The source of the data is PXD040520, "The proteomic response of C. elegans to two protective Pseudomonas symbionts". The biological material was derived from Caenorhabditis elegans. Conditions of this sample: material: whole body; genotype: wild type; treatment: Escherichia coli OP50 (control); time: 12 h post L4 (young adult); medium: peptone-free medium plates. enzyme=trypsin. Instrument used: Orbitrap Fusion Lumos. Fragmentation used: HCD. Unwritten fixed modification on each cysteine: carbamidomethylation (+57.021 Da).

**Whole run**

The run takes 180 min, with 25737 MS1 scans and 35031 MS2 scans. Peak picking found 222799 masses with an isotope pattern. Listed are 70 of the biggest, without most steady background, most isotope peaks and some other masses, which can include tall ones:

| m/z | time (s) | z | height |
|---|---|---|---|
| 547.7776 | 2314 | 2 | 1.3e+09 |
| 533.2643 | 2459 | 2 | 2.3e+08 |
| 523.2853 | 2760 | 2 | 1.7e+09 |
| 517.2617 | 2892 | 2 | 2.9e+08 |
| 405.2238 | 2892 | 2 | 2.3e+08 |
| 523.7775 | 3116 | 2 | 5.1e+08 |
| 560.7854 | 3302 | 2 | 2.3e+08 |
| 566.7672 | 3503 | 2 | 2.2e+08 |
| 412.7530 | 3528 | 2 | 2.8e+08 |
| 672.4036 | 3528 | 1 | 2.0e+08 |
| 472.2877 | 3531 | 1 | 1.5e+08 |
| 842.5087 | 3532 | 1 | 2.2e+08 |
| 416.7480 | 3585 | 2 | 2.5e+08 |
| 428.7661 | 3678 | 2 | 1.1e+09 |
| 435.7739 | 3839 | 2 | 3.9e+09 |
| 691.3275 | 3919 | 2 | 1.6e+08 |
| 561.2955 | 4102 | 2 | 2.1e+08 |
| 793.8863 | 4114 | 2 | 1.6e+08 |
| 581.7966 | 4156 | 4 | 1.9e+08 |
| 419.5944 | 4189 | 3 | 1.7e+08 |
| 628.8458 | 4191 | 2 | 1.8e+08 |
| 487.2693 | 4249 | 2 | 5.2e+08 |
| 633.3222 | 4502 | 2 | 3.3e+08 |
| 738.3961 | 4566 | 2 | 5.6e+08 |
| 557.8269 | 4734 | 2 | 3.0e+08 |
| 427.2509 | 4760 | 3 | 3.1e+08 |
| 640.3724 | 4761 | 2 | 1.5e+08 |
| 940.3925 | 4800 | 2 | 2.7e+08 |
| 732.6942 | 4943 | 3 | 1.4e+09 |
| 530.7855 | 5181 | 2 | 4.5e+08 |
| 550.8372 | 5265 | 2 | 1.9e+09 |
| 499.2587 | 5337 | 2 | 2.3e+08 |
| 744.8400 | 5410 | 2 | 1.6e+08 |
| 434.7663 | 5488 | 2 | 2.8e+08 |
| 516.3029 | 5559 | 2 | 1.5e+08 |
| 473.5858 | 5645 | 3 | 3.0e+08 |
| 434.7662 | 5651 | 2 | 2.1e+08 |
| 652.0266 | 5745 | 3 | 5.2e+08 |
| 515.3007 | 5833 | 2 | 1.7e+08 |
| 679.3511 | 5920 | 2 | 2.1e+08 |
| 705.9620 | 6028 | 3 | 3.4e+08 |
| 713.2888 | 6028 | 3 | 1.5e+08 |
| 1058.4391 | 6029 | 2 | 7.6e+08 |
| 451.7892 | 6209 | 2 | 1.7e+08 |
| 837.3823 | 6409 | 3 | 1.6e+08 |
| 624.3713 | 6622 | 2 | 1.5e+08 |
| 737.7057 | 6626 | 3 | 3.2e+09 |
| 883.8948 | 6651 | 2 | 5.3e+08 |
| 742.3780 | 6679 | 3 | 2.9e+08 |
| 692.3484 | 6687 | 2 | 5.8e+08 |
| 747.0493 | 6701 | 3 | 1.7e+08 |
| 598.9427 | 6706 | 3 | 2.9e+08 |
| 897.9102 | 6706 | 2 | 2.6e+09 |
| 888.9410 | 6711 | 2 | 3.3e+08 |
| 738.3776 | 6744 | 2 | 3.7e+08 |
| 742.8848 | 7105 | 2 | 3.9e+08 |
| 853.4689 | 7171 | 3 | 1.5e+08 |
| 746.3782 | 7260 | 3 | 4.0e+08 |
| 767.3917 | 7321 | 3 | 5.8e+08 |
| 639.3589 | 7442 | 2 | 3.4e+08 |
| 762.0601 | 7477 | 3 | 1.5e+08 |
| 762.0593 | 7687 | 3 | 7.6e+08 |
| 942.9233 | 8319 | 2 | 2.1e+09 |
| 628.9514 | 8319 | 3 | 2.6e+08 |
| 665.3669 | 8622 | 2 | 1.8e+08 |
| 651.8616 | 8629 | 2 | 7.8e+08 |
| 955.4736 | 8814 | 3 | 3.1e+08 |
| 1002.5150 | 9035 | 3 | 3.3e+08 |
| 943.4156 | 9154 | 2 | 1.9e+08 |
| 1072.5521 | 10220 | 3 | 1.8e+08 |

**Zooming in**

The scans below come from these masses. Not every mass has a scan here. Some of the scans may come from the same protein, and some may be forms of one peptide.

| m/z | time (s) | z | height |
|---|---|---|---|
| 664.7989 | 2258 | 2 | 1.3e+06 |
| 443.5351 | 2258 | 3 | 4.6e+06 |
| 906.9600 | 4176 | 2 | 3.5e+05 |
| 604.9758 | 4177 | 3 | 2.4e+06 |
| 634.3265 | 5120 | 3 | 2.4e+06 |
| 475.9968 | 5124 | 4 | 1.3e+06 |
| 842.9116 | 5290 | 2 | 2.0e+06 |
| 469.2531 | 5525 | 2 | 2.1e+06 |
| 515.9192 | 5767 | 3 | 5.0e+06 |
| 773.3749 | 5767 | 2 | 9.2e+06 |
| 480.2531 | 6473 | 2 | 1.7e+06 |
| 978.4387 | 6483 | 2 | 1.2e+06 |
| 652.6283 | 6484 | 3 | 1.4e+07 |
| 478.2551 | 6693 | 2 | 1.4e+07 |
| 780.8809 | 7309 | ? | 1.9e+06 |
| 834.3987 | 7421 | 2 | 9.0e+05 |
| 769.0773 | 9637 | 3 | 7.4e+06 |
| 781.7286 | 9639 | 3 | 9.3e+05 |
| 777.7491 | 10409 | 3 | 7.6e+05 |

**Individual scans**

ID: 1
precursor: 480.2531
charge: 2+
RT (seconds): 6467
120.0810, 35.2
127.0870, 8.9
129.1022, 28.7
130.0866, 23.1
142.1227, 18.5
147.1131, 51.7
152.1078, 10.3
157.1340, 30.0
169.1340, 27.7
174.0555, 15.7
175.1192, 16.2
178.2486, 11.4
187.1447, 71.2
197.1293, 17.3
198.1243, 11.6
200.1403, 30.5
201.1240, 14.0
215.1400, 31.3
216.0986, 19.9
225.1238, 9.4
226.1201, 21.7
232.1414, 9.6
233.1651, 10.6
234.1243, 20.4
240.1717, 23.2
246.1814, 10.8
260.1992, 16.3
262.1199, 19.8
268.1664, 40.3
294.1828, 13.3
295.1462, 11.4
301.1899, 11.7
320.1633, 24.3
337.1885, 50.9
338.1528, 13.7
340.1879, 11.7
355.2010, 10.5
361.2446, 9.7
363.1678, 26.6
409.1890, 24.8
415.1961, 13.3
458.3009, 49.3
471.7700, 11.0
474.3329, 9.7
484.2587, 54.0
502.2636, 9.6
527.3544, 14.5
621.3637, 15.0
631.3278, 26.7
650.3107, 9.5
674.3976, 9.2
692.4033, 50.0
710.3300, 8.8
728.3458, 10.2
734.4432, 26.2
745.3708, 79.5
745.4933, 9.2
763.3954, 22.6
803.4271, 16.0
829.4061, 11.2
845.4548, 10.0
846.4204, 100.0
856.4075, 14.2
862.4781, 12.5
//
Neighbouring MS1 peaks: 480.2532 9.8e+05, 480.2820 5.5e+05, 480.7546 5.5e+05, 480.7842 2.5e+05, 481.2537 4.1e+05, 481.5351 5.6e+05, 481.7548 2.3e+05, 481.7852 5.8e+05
Putative peptide: LTNFFW[Trp->Kynurenin]K
Match probability: 0.90
Also possible: none found
From: peptide-methionine (S)-S-oxide reductase (msra-1, O02089)
Assigned peaks:
  120.08 imm. F
  129.10 y1-H2O
  130.09 y1-NH3
  147.11 y1
  187.14 a2
  197.13 b2-H2O
  215.14 b2
  216.10 int TN
  234.12 int NF-CO
  262.12 int NF
  295.15 int FF
  301.19 a3
  320.16 y2-NH3
  337.19 y2
  338.15 int FW[Trp->Kynurenin]
  363.17 int TNF
  409.19 int NFF
  415.20 y6-NH3++
  484.26 y3
  631.33 y4
  728.35 y5-NH3
  745.37 y5
  846.42 y6

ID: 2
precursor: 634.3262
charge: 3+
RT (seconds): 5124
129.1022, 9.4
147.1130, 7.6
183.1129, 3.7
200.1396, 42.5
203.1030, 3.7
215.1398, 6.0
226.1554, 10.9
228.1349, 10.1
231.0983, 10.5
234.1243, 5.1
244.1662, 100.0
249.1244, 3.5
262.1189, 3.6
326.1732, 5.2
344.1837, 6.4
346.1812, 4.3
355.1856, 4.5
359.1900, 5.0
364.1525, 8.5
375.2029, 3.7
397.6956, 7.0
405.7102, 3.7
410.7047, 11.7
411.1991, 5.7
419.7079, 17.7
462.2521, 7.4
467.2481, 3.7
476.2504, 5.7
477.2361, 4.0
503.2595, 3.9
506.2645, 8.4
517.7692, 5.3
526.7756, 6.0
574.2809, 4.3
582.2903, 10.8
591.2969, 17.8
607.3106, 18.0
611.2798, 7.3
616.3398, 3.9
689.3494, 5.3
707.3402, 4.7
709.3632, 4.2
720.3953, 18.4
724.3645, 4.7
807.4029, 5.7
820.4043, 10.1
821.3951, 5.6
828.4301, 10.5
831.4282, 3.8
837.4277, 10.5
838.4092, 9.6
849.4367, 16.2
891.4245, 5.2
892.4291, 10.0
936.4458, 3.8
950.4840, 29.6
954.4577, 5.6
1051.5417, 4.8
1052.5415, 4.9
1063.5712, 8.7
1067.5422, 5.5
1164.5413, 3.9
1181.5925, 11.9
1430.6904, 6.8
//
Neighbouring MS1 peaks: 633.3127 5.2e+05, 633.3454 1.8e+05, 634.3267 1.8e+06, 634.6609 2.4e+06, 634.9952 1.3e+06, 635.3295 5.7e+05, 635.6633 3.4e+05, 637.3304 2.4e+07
Putative peptide: NIKDHTEITEITFDPK
Match probability: 0.99
Also possible: none found
From: peptide-methionine (S)-S-oxide reductase (msra-1, O02089)
Assigned peaks:
  129.10 y1-H2O
  147.11 y1
  200.14 a2
  203.10 int TE-CO
  215.14 int IT
  226.16 y2-H2O
  228.13 b2
  231.10 int TE
  244.17 y2
  249.12 int TF
  326.17 int TEI-H2O
  344.18 int TEI
  346.18 b6-H2O++
  355.19 b6++
  359.19 y3
  364.15 int TFD
  410.70 b7-H2O++
  411.20 b7-NH3++
  419.71 b7++
  467.25 b8-H2O++
  476.25 b8++
  477.24 int ITFD
  506.26 y4
  517.77 b9-H2O++
  526.78 b9++
  582.29 b10-H2O++
  591.30 b10++
  607.31 y5
  689.35 b12-H2O++
  709.36 b6
  720.40 y6
  820.40 b7-H2O
  828.43 y14-H2O++
  831.43 y7-H2O
  837.43 y14++
  838.41 b7
  849.44 y7
  950.48 y8
  1052.54 b9
  1063.57 y9
  1164.54 b10-NH3
  1181.59 b10

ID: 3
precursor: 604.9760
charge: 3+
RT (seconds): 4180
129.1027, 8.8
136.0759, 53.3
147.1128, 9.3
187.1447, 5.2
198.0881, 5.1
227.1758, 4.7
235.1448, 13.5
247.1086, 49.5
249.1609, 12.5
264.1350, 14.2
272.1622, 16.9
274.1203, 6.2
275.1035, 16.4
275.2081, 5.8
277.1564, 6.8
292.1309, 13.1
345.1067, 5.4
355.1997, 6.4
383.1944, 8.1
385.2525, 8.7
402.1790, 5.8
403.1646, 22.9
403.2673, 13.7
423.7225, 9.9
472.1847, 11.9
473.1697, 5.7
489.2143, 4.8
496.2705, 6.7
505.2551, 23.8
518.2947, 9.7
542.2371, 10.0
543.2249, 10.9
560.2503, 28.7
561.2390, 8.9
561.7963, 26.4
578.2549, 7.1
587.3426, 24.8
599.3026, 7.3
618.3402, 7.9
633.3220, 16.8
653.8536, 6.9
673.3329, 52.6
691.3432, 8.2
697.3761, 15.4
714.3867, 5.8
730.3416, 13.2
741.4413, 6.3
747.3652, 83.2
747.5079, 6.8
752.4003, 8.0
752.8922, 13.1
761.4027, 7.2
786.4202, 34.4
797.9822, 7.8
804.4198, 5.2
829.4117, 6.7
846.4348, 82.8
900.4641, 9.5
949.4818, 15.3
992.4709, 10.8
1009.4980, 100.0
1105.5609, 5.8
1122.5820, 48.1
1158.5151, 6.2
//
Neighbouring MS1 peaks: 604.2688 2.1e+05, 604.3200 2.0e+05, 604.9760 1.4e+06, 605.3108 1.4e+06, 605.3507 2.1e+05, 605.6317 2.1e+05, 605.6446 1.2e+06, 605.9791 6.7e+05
Putative peptide: QYQSAILYVNDDQKK
Match probability: 0.99
Also possible: none found
From: peptide-methionine (S)-S-oxide reductase (msra-1, O02089)
Assigned peaks:
  129.10 y1-H2O
  136.08 imm. Y
  147.11 y1
  227.18 int IL
  249.16 int LY-CO
  264.14 a2
  272.16 int SAI
  274.12 b2-H2O
  275.10 b2-NH3
  275.21 y2
  277.16 int LY
  292.13 b2
  345.11 int NDD
  402.18 b3-H2O
  403.16 b3-NH3
  403.27 y3
  423.72 y7++
  489.21 b4-H2O
  505.26 y8++
  518.29 y4
  560.25 b5-H2O
  561.24 b5-NH3
  561.80 y9++
  578.25 b5
  599.30 p-NH3+++
  618.34 y10++
  633.32 y5
  653.85 y11++
  673.33 b6-H2O
  691.34 b6
  697.38 y12++
  730.34 y6-NH3
  747.37 y6
  752.40 y13-H2O++
  752.89 y13-NH3++
  761.40 y13++
  786.42 b7-H2O
  804.42 b7
  829.41 y7-NH3
  846.43 y7
  949.48 b8-H2O
  992.47 y8-NH3
  1009.50 y8
  1105.56 y9-NH3
  1122.58 y9

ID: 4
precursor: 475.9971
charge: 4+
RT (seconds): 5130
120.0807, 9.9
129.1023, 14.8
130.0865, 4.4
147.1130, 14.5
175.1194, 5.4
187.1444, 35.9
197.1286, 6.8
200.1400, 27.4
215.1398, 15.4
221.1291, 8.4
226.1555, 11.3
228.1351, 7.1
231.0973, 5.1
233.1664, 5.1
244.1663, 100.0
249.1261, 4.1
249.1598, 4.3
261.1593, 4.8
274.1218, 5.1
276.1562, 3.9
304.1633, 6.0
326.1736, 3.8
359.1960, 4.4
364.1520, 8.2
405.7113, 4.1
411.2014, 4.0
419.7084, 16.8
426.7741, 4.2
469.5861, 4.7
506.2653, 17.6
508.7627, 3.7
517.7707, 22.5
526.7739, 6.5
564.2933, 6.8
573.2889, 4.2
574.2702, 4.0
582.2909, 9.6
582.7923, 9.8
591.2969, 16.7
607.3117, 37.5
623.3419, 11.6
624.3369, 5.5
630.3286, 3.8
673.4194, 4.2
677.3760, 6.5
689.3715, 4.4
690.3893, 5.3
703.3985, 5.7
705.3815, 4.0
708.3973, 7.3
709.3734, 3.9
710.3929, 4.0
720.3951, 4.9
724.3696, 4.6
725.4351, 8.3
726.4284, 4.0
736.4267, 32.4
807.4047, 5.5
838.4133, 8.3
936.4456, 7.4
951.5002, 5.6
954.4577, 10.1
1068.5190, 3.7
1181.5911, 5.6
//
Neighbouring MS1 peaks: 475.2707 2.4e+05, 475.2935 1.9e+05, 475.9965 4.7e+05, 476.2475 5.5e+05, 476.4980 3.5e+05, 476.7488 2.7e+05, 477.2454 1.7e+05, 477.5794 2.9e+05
The same neutral mass as scan 2, in a different charge state and at about the same time. Shared peaks include scan 2's b10, b10++, y1, y2, y3, y4, y5 and y6.
Putative peptide: NIKDHTEITEITFDPK
Match probability: 0.99
Also possible: none found
From: peptide-methionine (S)-S-oxide reductase (msra-1, O02089)
Assigned peaks:
  120.08 imm. F
  129.10 y1-H2O
  130.09 y1-NH3
  147.11 y1
  187.14 int IT-CO
  197.13 int IT-H2O
  200.14 a2
  215.14 int IT
  221.13 int TF-CO
  226.16 y2-H2O
  228.14 b2
  231.10 int TE
  244.17 y2
  249.13 int TF
  304.16 y5++
  359.20 y3
  364.15 int TFD
  411.20 b7-NH3++
  419.71 b7++
  506.27 y4
  517.77 b9-H2O++
  526.77 b9++
  582.29 b10-H2O++
  582.79 b10-NH3++
  591.30 b10++
  607.31 y5
  709.37 b6
  720.40 y6
  838.41 b7
  951.50 b8
  1181.59 b10

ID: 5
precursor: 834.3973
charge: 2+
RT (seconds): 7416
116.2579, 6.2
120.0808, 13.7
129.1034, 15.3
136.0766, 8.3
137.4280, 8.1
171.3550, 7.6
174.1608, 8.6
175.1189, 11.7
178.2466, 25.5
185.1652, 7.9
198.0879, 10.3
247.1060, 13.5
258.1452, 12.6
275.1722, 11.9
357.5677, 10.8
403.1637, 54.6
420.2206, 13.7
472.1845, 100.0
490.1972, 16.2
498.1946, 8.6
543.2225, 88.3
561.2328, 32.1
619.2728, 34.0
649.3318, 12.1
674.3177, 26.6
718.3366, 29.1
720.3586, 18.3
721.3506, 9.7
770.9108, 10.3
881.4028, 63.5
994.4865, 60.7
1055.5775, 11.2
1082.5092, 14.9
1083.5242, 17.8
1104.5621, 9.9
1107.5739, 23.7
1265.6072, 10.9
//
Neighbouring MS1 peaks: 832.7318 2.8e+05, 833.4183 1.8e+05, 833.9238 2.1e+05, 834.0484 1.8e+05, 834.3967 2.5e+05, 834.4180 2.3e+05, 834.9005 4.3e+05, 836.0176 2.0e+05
Putative peptide: [Gln->pyro-Glu]-QYQSAILYVNDDQK
Match probability: 0.99
Also possible: none found
From: peptide-methionine (S)-S-oxide reductase (msra-1, O02089)
Assigned peaks:
  129.10 y1-H2O
  136.08 imm. Y
  247.11 a2
  258.15 y2-NH3
  275.17 y2
  403.16 b3
  472.18 b4-H2O
  490.20 b4
  543.22 b5-H2O
  561.23 b5
  619.27 y5
  674.32 b6
  718.34 y6
  881.40 y7
  994.49 y8
  1107.57 y9

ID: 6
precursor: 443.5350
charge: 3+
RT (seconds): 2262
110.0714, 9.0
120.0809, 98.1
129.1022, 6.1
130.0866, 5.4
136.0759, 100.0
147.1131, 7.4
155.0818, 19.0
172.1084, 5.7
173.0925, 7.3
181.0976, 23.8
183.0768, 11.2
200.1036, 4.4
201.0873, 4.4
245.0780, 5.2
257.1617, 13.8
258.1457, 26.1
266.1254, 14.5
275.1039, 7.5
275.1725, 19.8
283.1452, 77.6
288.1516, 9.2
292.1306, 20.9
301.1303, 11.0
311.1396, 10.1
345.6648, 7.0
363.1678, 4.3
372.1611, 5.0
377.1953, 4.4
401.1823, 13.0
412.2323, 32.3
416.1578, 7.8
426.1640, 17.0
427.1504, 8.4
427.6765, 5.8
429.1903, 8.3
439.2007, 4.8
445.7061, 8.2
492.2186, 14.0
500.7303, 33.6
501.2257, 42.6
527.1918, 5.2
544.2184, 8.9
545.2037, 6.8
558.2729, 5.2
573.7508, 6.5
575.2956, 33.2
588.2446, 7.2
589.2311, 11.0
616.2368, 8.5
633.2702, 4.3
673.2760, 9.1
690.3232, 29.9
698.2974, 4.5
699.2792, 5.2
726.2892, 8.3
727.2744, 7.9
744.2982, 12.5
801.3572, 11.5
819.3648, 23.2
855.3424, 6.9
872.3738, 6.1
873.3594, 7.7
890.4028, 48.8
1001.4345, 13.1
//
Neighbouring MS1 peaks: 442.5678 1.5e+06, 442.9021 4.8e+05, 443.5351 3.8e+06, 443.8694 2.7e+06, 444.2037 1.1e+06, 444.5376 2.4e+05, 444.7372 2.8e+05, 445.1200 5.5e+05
Putative peptide: FYQAEDYHQK
Match probability: 0.99
Also possible: none found
From: peptide-methionine (S)-S-oxide reductase (msra-1, O02089)
Assigned peaks:
  110.07 imm. H
  120.08 imm. F
  129.10 y1-H2O
  130.09 y1-NH3
  136.08 imm. Y
  147.11 y1
  172.11 int QA-CO
  173.09 int AE-CO
  183.08 int AE-H2O
  200.10 int QA
  201.09 int AE
  245.08 int ED
  257.16 y2-H2O
  258.15 y2-NH3
  266.13 int HQ
  275.17 y2
  283.15 a2
  288.15 y4++
  292.13 int YQ
  301.13 int YH
  311.14 b2
  345.66 y5++
  363.17 int YQA
  401.18 y6-H2O++
  412.23 y3
  416.16 int DYH
  429.19 int YHQ
  439.20 b3
  445.71 y7++
  500.73 y8-H2O++
  501.23 y8-NH3++
  544.22 int DYHQ
  545.20 int EDYH
  558.27 y4-NH3
  575.30 y4
  690.32 y5
  801.36 y6-H2O
  819.36 y6
  890.40 y7
  1001.43 y8-NH3

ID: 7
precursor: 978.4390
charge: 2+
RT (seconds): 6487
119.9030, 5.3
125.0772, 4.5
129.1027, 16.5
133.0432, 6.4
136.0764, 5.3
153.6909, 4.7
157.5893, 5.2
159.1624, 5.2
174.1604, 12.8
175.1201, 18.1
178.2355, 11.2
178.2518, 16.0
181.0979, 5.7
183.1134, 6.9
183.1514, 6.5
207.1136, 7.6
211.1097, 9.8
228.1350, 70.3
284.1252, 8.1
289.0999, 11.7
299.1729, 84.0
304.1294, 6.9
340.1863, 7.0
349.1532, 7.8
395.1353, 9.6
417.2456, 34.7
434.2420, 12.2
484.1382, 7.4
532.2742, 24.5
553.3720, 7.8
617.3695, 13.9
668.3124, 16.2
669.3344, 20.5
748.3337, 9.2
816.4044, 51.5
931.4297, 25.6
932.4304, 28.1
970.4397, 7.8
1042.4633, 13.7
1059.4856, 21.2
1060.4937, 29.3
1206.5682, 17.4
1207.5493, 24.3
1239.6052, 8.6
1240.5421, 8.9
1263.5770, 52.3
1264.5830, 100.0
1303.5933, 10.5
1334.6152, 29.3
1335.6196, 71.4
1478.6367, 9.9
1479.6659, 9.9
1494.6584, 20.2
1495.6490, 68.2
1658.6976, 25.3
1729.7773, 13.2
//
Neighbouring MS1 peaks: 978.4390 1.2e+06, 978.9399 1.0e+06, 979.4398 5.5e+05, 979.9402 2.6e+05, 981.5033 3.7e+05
Putative peptide: LNAYCAGFQDFHDLER
Match probability: 0.99
Also possible: none found
From: peptide-methionine (S)-S-oxide reductase (msra-1, O02089)
Assigned peaks:
  133.04 imm. C(cam)
  136.08 imm. Y
  175.12 y1
  211.11 b2-NH3
  228.14 b2
  289.10 int CAG
  299.17 b3
  349.15 int NAY
  417.25 y3
  532.27 y4
  669.33 y5
  816.40 y6
  931.43 y7
  932.43 y7 isotope
  1042.46 y8-NH3
  1059.49 y8
  1206.57 y9
  1263.58 y10
  1334.62 y11
  1494.66 y12

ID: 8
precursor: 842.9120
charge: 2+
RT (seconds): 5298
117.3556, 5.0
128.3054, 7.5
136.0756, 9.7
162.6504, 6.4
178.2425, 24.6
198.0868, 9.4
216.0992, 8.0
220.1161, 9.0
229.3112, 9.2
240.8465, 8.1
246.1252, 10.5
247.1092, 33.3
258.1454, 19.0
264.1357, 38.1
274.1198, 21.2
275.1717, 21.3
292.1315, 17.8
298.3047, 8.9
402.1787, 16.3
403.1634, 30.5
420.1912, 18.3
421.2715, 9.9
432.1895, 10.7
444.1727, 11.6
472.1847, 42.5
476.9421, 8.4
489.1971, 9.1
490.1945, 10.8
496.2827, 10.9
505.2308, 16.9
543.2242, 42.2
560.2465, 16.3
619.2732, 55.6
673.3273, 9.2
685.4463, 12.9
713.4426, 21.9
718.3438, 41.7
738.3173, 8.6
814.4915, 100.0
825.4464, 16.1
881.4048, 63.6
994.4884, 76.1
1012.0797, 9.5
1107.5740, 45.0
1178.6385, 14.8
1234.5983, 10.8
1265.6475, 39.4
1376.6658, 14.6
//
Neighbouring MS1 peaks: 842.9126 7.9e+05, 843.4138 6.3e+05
Compared with scan 5, the neutral mass is about 17.03 Da heavier. Shared peaks include scan 5's y2, y5, y6, y7, y8 and y9. Shifted by that mass: scan 5's b3 to 420.19.
Putative peptide: QYQSAILYVNDDQK
Match probability: 0.99
Also possible: none found
From: peptide-methionine (S)-S-oxide reductase (msra-1, O02089)
Assigned peaks:
  136.08 imm. Y
  198.09 int QS-H2O
  216.10 int QS
  258.15 y2-NH3
  264.14 a2
  274.12 b2-H2O
  275.17 y2
  292.13 b2
  402.18 b3-H2O
  403.16 b3-NH3
  420.19 b3
  444.17 int VNDD
  490.19 b4-NH3
  505.23 y4
  560.25 b5-H2O
  619.27 y5
  673.33 b6-H2O
  718.34 y6
  881.40 y7
  994.49 y8
  1107.57 y9
  1265.65 y11
  1376.67 y12-NH3

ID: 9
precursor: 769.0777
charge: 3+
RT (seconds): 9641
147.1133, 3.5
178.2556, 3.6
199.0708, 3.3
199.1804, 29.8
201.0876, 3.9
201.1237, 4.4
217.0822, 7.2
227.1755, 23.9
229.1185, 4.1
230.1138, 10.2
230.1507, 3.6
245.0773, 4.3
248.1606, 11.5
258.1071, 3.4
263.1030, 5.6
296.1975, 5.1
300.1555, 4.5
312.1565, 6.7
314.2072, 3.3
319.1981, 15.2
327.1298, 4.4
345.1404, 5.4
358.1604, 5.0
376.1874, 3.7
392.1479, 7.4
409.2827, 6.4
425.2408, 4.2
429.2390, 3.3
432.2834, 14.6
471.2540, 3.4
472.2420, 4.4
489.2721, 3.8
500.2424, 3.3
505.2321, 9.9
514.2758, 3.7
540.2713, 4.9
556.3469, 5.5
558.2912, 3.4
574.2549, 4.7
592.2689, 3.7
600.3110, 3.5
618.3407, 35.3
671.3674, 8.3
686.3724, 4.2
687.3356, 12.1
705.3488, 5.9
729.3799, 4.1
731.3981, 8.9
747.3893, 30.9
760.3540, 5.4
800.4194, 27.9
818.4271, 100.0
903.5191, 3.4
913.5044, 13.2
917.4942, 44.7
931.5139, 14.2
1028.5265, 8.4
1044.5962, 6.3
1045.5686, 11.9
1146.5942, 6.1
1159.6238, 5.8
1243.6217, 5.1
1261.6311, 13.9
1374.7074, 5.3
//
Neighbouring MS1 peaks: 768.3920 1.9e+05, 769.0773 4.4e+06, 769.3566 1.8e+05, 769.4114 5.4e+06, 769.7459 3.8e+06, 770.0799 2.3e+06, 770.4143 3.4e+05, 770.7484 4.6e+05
Putative peptide: ILFDELSLLDTQVAEGELATK
Match probability: 0.99
Also possible: none found
From: peptide-methionine (S)-S-oxide reductase (msra-1, O02089)
Assigned peaks:
  147.11 y1
  199.07 int DT-H2O
  199.18 a2
  201.09 int AE
  201.12 int LS
  217.08 int DT
  227.18 b2
  229.12 int LD
  230.11 int TQ
  230.15 y2-H2O
  245.08 int DE
  248.16 y2
  258.11 int AEG
  263.10 int FD
  296.20 int LSL-H2O
  300.16 int VAE
  314.21 int LSL
  319.20 y3
  327.13 int DTQ-H2O
  345.14 int DTQ
  358.16 int DEL
  376.19 int LFD
  392.15 int FDE
  432.28 y4
  471.25 b4-H2O
  489.27 b4
  505.23 int LFDE
  514.28 y10-H2O++
  600.31 b5-H2O
  618.34 y6
  729.38 y7-H2O
  731.40 b6
  747.39 y7
  800.42 b7-H2O
  818.43 b7
  903.52 a8
  913.50 b8-H2O
  917.49 y9
  931.51 b8
  1028.53 y10-NH3
  1044.60 b9
  1146.59 y11
  1159.62 b10
  1243.62 y12-H2O
  1261.63 y12
  1374.71 y13

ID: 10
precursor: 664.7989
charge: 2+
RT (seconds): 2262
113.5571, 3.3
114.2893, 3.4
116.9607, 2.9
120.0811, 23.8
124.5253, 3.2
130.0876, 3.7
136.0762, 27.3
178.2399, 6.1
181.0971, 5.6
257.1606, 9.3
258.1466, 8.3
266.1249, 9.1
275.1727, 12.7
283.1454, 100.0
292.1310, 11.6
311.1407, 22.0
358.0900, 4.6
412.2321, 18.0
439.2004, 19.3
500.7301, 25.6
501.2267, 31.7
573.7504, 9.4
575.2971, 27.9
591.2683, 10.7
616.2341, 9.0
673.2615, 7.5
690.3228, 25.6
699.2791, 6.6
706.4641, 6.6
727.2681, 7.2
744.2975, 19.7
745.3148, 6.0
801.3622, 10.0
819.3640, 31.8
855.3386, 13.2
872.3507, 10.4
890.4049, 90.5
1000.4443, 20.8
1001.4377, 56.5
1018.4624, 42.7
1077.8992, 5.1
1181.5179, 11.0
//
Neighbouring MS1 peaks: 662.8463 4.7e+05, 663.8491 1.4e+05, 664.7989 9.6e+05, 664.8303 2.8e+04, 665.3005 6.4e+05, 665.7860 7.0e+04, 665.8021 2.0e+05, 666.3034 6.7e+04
Same neutral mass as scan 6, in a different charge state and at about the same time. The peaks in common include that scan's b2, b3, y2, y3, y4, y5, y6 and y7.
Putative peptide: FYQAEDYHQK
Match probability: 0.99
Also possible: none found
From: peptide-methionine (S)-S-oxide reductase (msra-1, O02089)
Assigned peaks:
  120.08 imm. F
  130.09 y1-NH3
  136.08 imm. Y
  257.16 y2-H2O
  258.15 y2-NH3
  266.12 int HQ
  275.17 y2
  283.15 a2
  292.13 int YQ
  311.14 b2
  412.23 y3
  439.20 b3
  500.73 y8-H2O++
  501.23 y8-NH3++
  575.30 y4
  591.27 y9++
  690.32 y5
  801.36 y6-H2O
  819.36 y6
  890.40 y7
  1000.44 y8-H2O
  1001.44 y8-NH3
  1018.46 y8
  1181.52 y9

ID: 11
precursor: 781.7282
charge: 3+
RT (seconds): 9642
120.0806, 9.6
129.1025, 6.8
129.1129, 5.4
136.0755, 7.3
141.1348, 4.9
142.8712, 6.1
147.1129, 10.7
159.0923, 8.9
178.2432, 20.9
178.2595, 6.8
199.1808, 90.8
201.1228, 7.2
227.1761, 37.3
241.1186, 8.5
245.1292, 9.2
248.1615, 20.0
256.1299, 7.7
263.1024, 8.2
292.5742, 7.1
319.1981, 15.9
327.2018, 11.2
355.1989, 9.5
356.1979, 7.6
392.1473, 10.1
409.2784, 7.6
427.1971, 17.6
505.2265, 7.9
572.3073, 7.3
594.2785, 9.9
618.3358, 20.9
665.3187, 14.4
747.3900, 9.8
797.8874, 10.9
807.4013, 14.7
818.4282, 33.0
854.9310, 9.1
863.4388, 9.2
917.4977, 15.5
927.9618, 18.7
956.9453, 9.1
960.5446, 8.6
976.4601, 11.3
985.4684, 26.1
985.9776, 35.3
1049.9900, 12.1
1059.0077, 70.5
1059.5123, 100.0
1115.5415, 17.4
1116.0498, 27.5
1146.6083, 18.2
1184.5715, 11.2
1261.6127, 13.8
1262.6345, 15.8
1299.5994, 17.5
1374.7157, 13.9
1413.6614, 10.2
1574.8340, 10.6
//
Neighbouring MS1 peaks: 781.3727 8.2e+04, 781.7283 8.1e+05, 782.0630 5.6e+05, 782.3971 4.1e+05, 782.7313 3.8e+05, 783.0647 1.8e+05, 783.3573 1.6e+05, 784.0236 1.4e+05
Relative to scan 9, this peptide measures about 37.95 Da heavier. Recurring here: scan 9's b2, y1, y2, y3, y7, y9, y11 and y13.
Putative peptide: ILFDELSLLDTQVAEGELATK, carrying a potassium ion in place of a proton (+37.956 Da) at an undetermined site
Match probability: 0.90
Also possible: none found
From: peptide-methionine (S)-S-oxide reductase (msra-1, O02089)
Assigned peaks:
  120.08 imm. F
  129.10 y1-H2O
  147.11 y1
  199.18 a2
  201.12 int LS
  227.18 b2
  248.16 y2
  263.10 int FD
  319.20 y3
  747.39 y7
  818.43 y8
  917.50 y9
  927.96 y17++
  976.46 y18-H2O++
  985.47 y18++
  985.98 y18++ isotope
  1059.01 y19++
  1059.51 y19++ isotope
  1115.54 y20++
  1116.05 y20++ isotope
  1146.61 y11
  1374.72 y13
  1574.83 y15

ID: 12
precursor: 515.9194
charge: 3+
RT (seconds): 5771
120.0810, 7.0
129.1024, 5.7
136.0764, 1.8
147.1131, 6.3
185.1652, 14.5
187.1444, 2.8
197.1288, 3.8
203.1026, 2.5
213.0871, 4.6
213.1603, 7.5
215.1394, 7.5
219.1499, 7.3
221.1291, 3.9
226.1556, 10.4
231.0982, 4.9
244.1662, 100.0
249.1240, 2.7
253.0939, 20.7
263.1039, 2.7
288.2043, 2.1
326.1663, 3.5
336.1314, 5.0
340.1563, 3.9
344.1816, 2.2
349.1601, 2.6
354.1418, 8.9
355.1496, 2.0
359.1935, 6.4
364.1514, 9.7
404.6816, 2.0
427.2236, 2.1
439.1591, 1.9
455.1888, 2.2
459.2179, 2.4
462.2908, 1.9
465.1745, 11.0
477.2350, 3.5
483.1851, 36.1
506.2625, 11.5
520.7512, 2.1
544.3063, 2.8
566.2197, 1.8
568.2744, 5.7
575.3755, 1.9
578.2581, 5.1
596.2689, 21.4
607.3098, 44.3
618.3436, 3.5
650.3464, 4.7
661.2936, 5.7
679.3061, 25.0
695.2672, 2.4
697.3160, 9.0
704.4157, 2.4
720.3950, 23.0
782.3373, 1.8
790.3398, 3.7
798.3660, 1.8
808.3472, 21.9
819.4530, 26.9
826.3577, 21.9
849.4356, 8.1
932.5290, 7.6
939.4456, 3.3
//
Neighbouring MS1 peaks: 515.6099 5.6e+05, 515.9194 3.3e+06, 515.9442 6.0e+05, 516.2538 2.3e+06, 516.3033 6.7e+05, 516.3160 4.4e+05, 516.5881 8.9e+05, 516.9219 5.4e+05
Relative to scan 2, the neutral mass is about 355.22 Da lighter. Shared peaks include that scan's y1, y2, y3, y4, y5, y6 and y7. Moved by the same mass, divided by the ion's charge: that scan's b6 to 354.14 (b3 here), b7 to 483.19 (b4 here), b9 to 697.32 (b6 here), b9++ to 349.16 (b6++ here), b10 to 826.36 (b7 here).
Putative peptide: DHTEITEITFDPK
Match probability: 0.99
Also possible: none found
From: peptide-methionine (S)-S-oxide reductase (msra-1, O02089)
Assigned peaks:
  120.08 imm. F
  129.10 y1-H2O
  147.11 y1
  187.14 int IT-CO
  197.13 int IT-H2O
  203.10 int TE-CO
  213.09 int DP
  215.14 int IT
  221.13 int TF-CO
  226.16 y2-H2O
  231.10 int TE
  244.17 y2
  249.12 int TF
  253.09 b2
  263.10 int FD
  336.13 b3-H2O
  340.16 b6-H2O++
  344.18 int TEI
  349.16 b6++
  354.14 b3
  359.19 y3
  364.15 int TFD
  404.68 b7-H2O++
  455.19 a4
  465.17 b4-H2O
  477.24 int ITFD
  483.19 b4
  506.26 y4
  520.75 b9++
  568.27 a5
  578.26 b5-H2O
  596.27 b5
  607.31 y5
  679.31 b6-H2O
  697.32 b6
  720.40 y6
  798.37 a7
  808.35 b7-H2O
  826.36 b7
  849.44 y7
  939.45 b8

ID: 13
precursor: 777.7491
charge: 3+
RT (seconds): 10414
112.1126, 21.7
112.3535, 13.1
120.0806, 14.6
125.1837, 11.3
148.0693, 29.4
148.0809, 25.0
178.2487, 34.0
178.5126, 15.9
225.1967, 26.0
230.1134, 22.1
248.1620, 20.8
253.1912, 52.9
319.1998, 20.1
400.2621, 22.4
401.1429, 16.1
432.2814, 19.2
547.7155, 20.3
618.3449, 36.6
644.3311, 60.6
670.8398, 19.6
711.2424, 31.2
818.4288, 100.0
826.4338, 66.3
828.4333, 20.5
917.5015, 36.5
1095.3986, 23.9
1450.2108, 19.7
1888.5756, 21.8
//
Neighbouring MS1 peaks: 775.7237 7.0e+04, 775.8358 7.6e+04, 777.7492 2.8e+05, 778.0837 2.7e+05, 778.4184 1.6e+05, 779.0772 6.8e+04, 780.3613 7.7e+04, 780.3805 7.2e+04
Putative peptide: [Delta:H(2)C(2)]-ILFDELSLLDTQVAEGELATK
Match probability: 0.40
Also possible: none found
From: peptide-methionine (S)-S-oxide reductase (msra-1, O02089), if the peptide is right
Assigned peaks:
  112.11 a1
  120.08 imm. F
  225.20 a2
  230.11 int TQ
  248.16 y2
  253.19 b2
  319.20 y3
  400.26 b3
  432.28 y4
  618.34 y6
  644.33 b5
  818.43 y8
  826.43 b7-H2O
  917.50 y9

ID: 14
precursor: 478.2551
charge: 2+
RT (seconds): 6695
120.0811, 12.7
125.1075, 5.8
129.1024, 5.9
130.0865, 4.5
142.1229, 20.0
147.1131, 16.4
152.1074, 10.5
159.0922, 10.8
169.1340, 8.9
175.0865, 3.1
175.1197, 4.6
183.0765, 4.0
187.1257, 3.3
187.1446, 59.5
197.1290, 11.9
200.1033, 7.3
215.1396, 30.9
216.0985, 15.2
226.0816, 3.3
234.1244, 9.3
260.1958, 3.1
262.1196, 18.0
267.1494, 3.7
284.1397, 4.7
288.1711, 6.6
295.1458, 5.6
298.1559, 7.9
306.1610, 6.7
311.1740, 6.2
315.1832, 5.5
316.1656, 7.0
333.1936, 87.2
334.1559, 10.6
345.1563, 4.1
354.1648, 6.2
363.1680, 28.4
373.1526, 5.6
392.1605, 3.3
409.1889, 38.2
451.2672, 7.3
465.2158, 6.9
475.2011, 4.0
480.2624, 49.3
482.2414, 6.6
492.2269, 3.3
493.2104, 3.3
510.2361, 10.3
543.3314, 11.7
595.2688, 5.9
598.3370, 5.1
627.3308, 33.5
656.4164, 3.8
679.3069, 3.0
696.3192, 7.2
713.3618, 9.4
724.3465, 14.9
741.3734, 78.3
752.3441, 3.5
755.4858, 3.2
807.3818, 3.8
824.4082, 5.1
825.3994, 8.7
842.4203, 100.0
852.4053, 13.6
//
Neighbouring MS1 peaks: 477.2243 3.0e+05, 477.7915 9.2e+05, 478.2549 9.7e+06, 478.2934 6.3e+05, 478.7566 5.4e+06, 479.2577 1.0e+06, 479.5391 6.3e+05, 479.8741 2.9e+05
Compared with scan 1, this peptide measures about 4.00 Da lighter. The peaks in common include scan 1's b2 and y1. Moved by the same mass: that scan's y2 to 333.19, y3 to 480.26, y4 to 627.33, y5 to 741.37, y6 to 842.42.
Putative peptide: LTNFFWK
Match probability: 0.99
Also possible: none found
From: peptide-methionine (S)-S-oxide reductase (msra-1, O02089)
Assigned peaks:
  120.08 imm. F
  129.10 y1-H2O
  130.09 y1-NH3
  147.11 y1
  159.09 imm. W
  187.14 a2
  197.13 b2-H2O
  215.14 b2
  216.10 int TN
  234.12 int NF-CO
  262.12 int NF
  267.15 int FF-CO
  295.15 int FF
  306.16 int FW-CO
  311.17 b3-H2O
  315.18 y2-H2O
  316.17 y2-NH3
  333.19 y2
  334.16 int FW
  345.16 int TNF-H2O
  363.17 int TNF
  409.19 int NFF
  480.26 y3
  510.24 int TNFF
  595.27 int NFFW
  627.33 y4
  724.35 y5-NH3
  741.37 y5
  824.41 y6-H2O
  825.40 y6-NH3
  842.42 y6

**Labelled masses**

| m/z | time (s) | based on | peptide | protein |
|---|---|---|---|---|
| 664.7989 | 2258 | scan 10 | FYQAEDYHQK | msra-1 |
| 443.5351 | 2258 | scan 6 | FYQAEDYHQK | msra-1 |
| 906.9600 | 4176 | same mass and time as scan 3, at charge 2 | QYQSAILYVNDDQKK | msra-1 |
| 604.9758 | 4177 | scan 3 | QYQSAILYVNDDQKK | msra-1 |
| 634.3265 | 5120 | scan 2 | NIKDHTEITEITFDPK | msra-1 |
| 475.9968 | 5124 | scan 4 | NIKDHTEITEITFDPK | msra-1 |
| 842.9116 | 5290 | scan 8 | QYQSAILYVNDDQK | msra-1 |
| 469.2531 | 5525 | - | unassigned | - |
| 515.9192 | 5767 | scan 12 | DHTEITEITFDPK | msra-1 |
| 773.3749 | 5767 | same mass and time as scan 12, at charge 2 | DHTEITEITFDPK | msra-1 |
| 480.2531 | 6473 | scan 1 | LTNFFW[Trp->Kynurenin]K | msra-1 |
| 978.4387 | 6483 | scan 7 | LNAYCAGFQDFHDLER | msra-1 |
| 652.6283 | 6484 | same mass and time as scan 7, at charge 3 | LNAYCAGFQDFHDLER | msra-1 |
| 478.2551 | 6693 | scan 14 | LTNFFWK | msra-1 |
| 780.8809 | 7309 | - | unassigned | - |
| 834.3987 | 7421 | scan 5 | [Gln->pyro-Glu]-QYQSAILYVNDDQK | msra-1 |
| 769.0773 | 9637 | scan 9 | ILFDELSLLDTQVAEGELATK | msra-1 |
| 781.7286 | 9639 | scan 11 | ILFDELSLLDTQVAEGELATK and a potassium ion in place of a proton (+37.956 Da), position not fixed by the fragments | msra-1 |
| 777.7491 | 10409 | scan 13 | [Delta:H(2)C(2)]-ILFDELSLLDTQVAEGELATK (only a guess) | msra-1, if the peptide is right |

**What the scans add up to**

- Scans 1, 2, 3, 4, 5, 6, 7, 8, 9, 10, 11, 12 and 14: 8 peptides of peptide-methionine (S)-S-oxide reductase (msra-1, O02089). These scans cover residues 45-60, 67-73, 84-98, 124-133 and 141-177 of its 207 residues. Scan 13 may belong here too.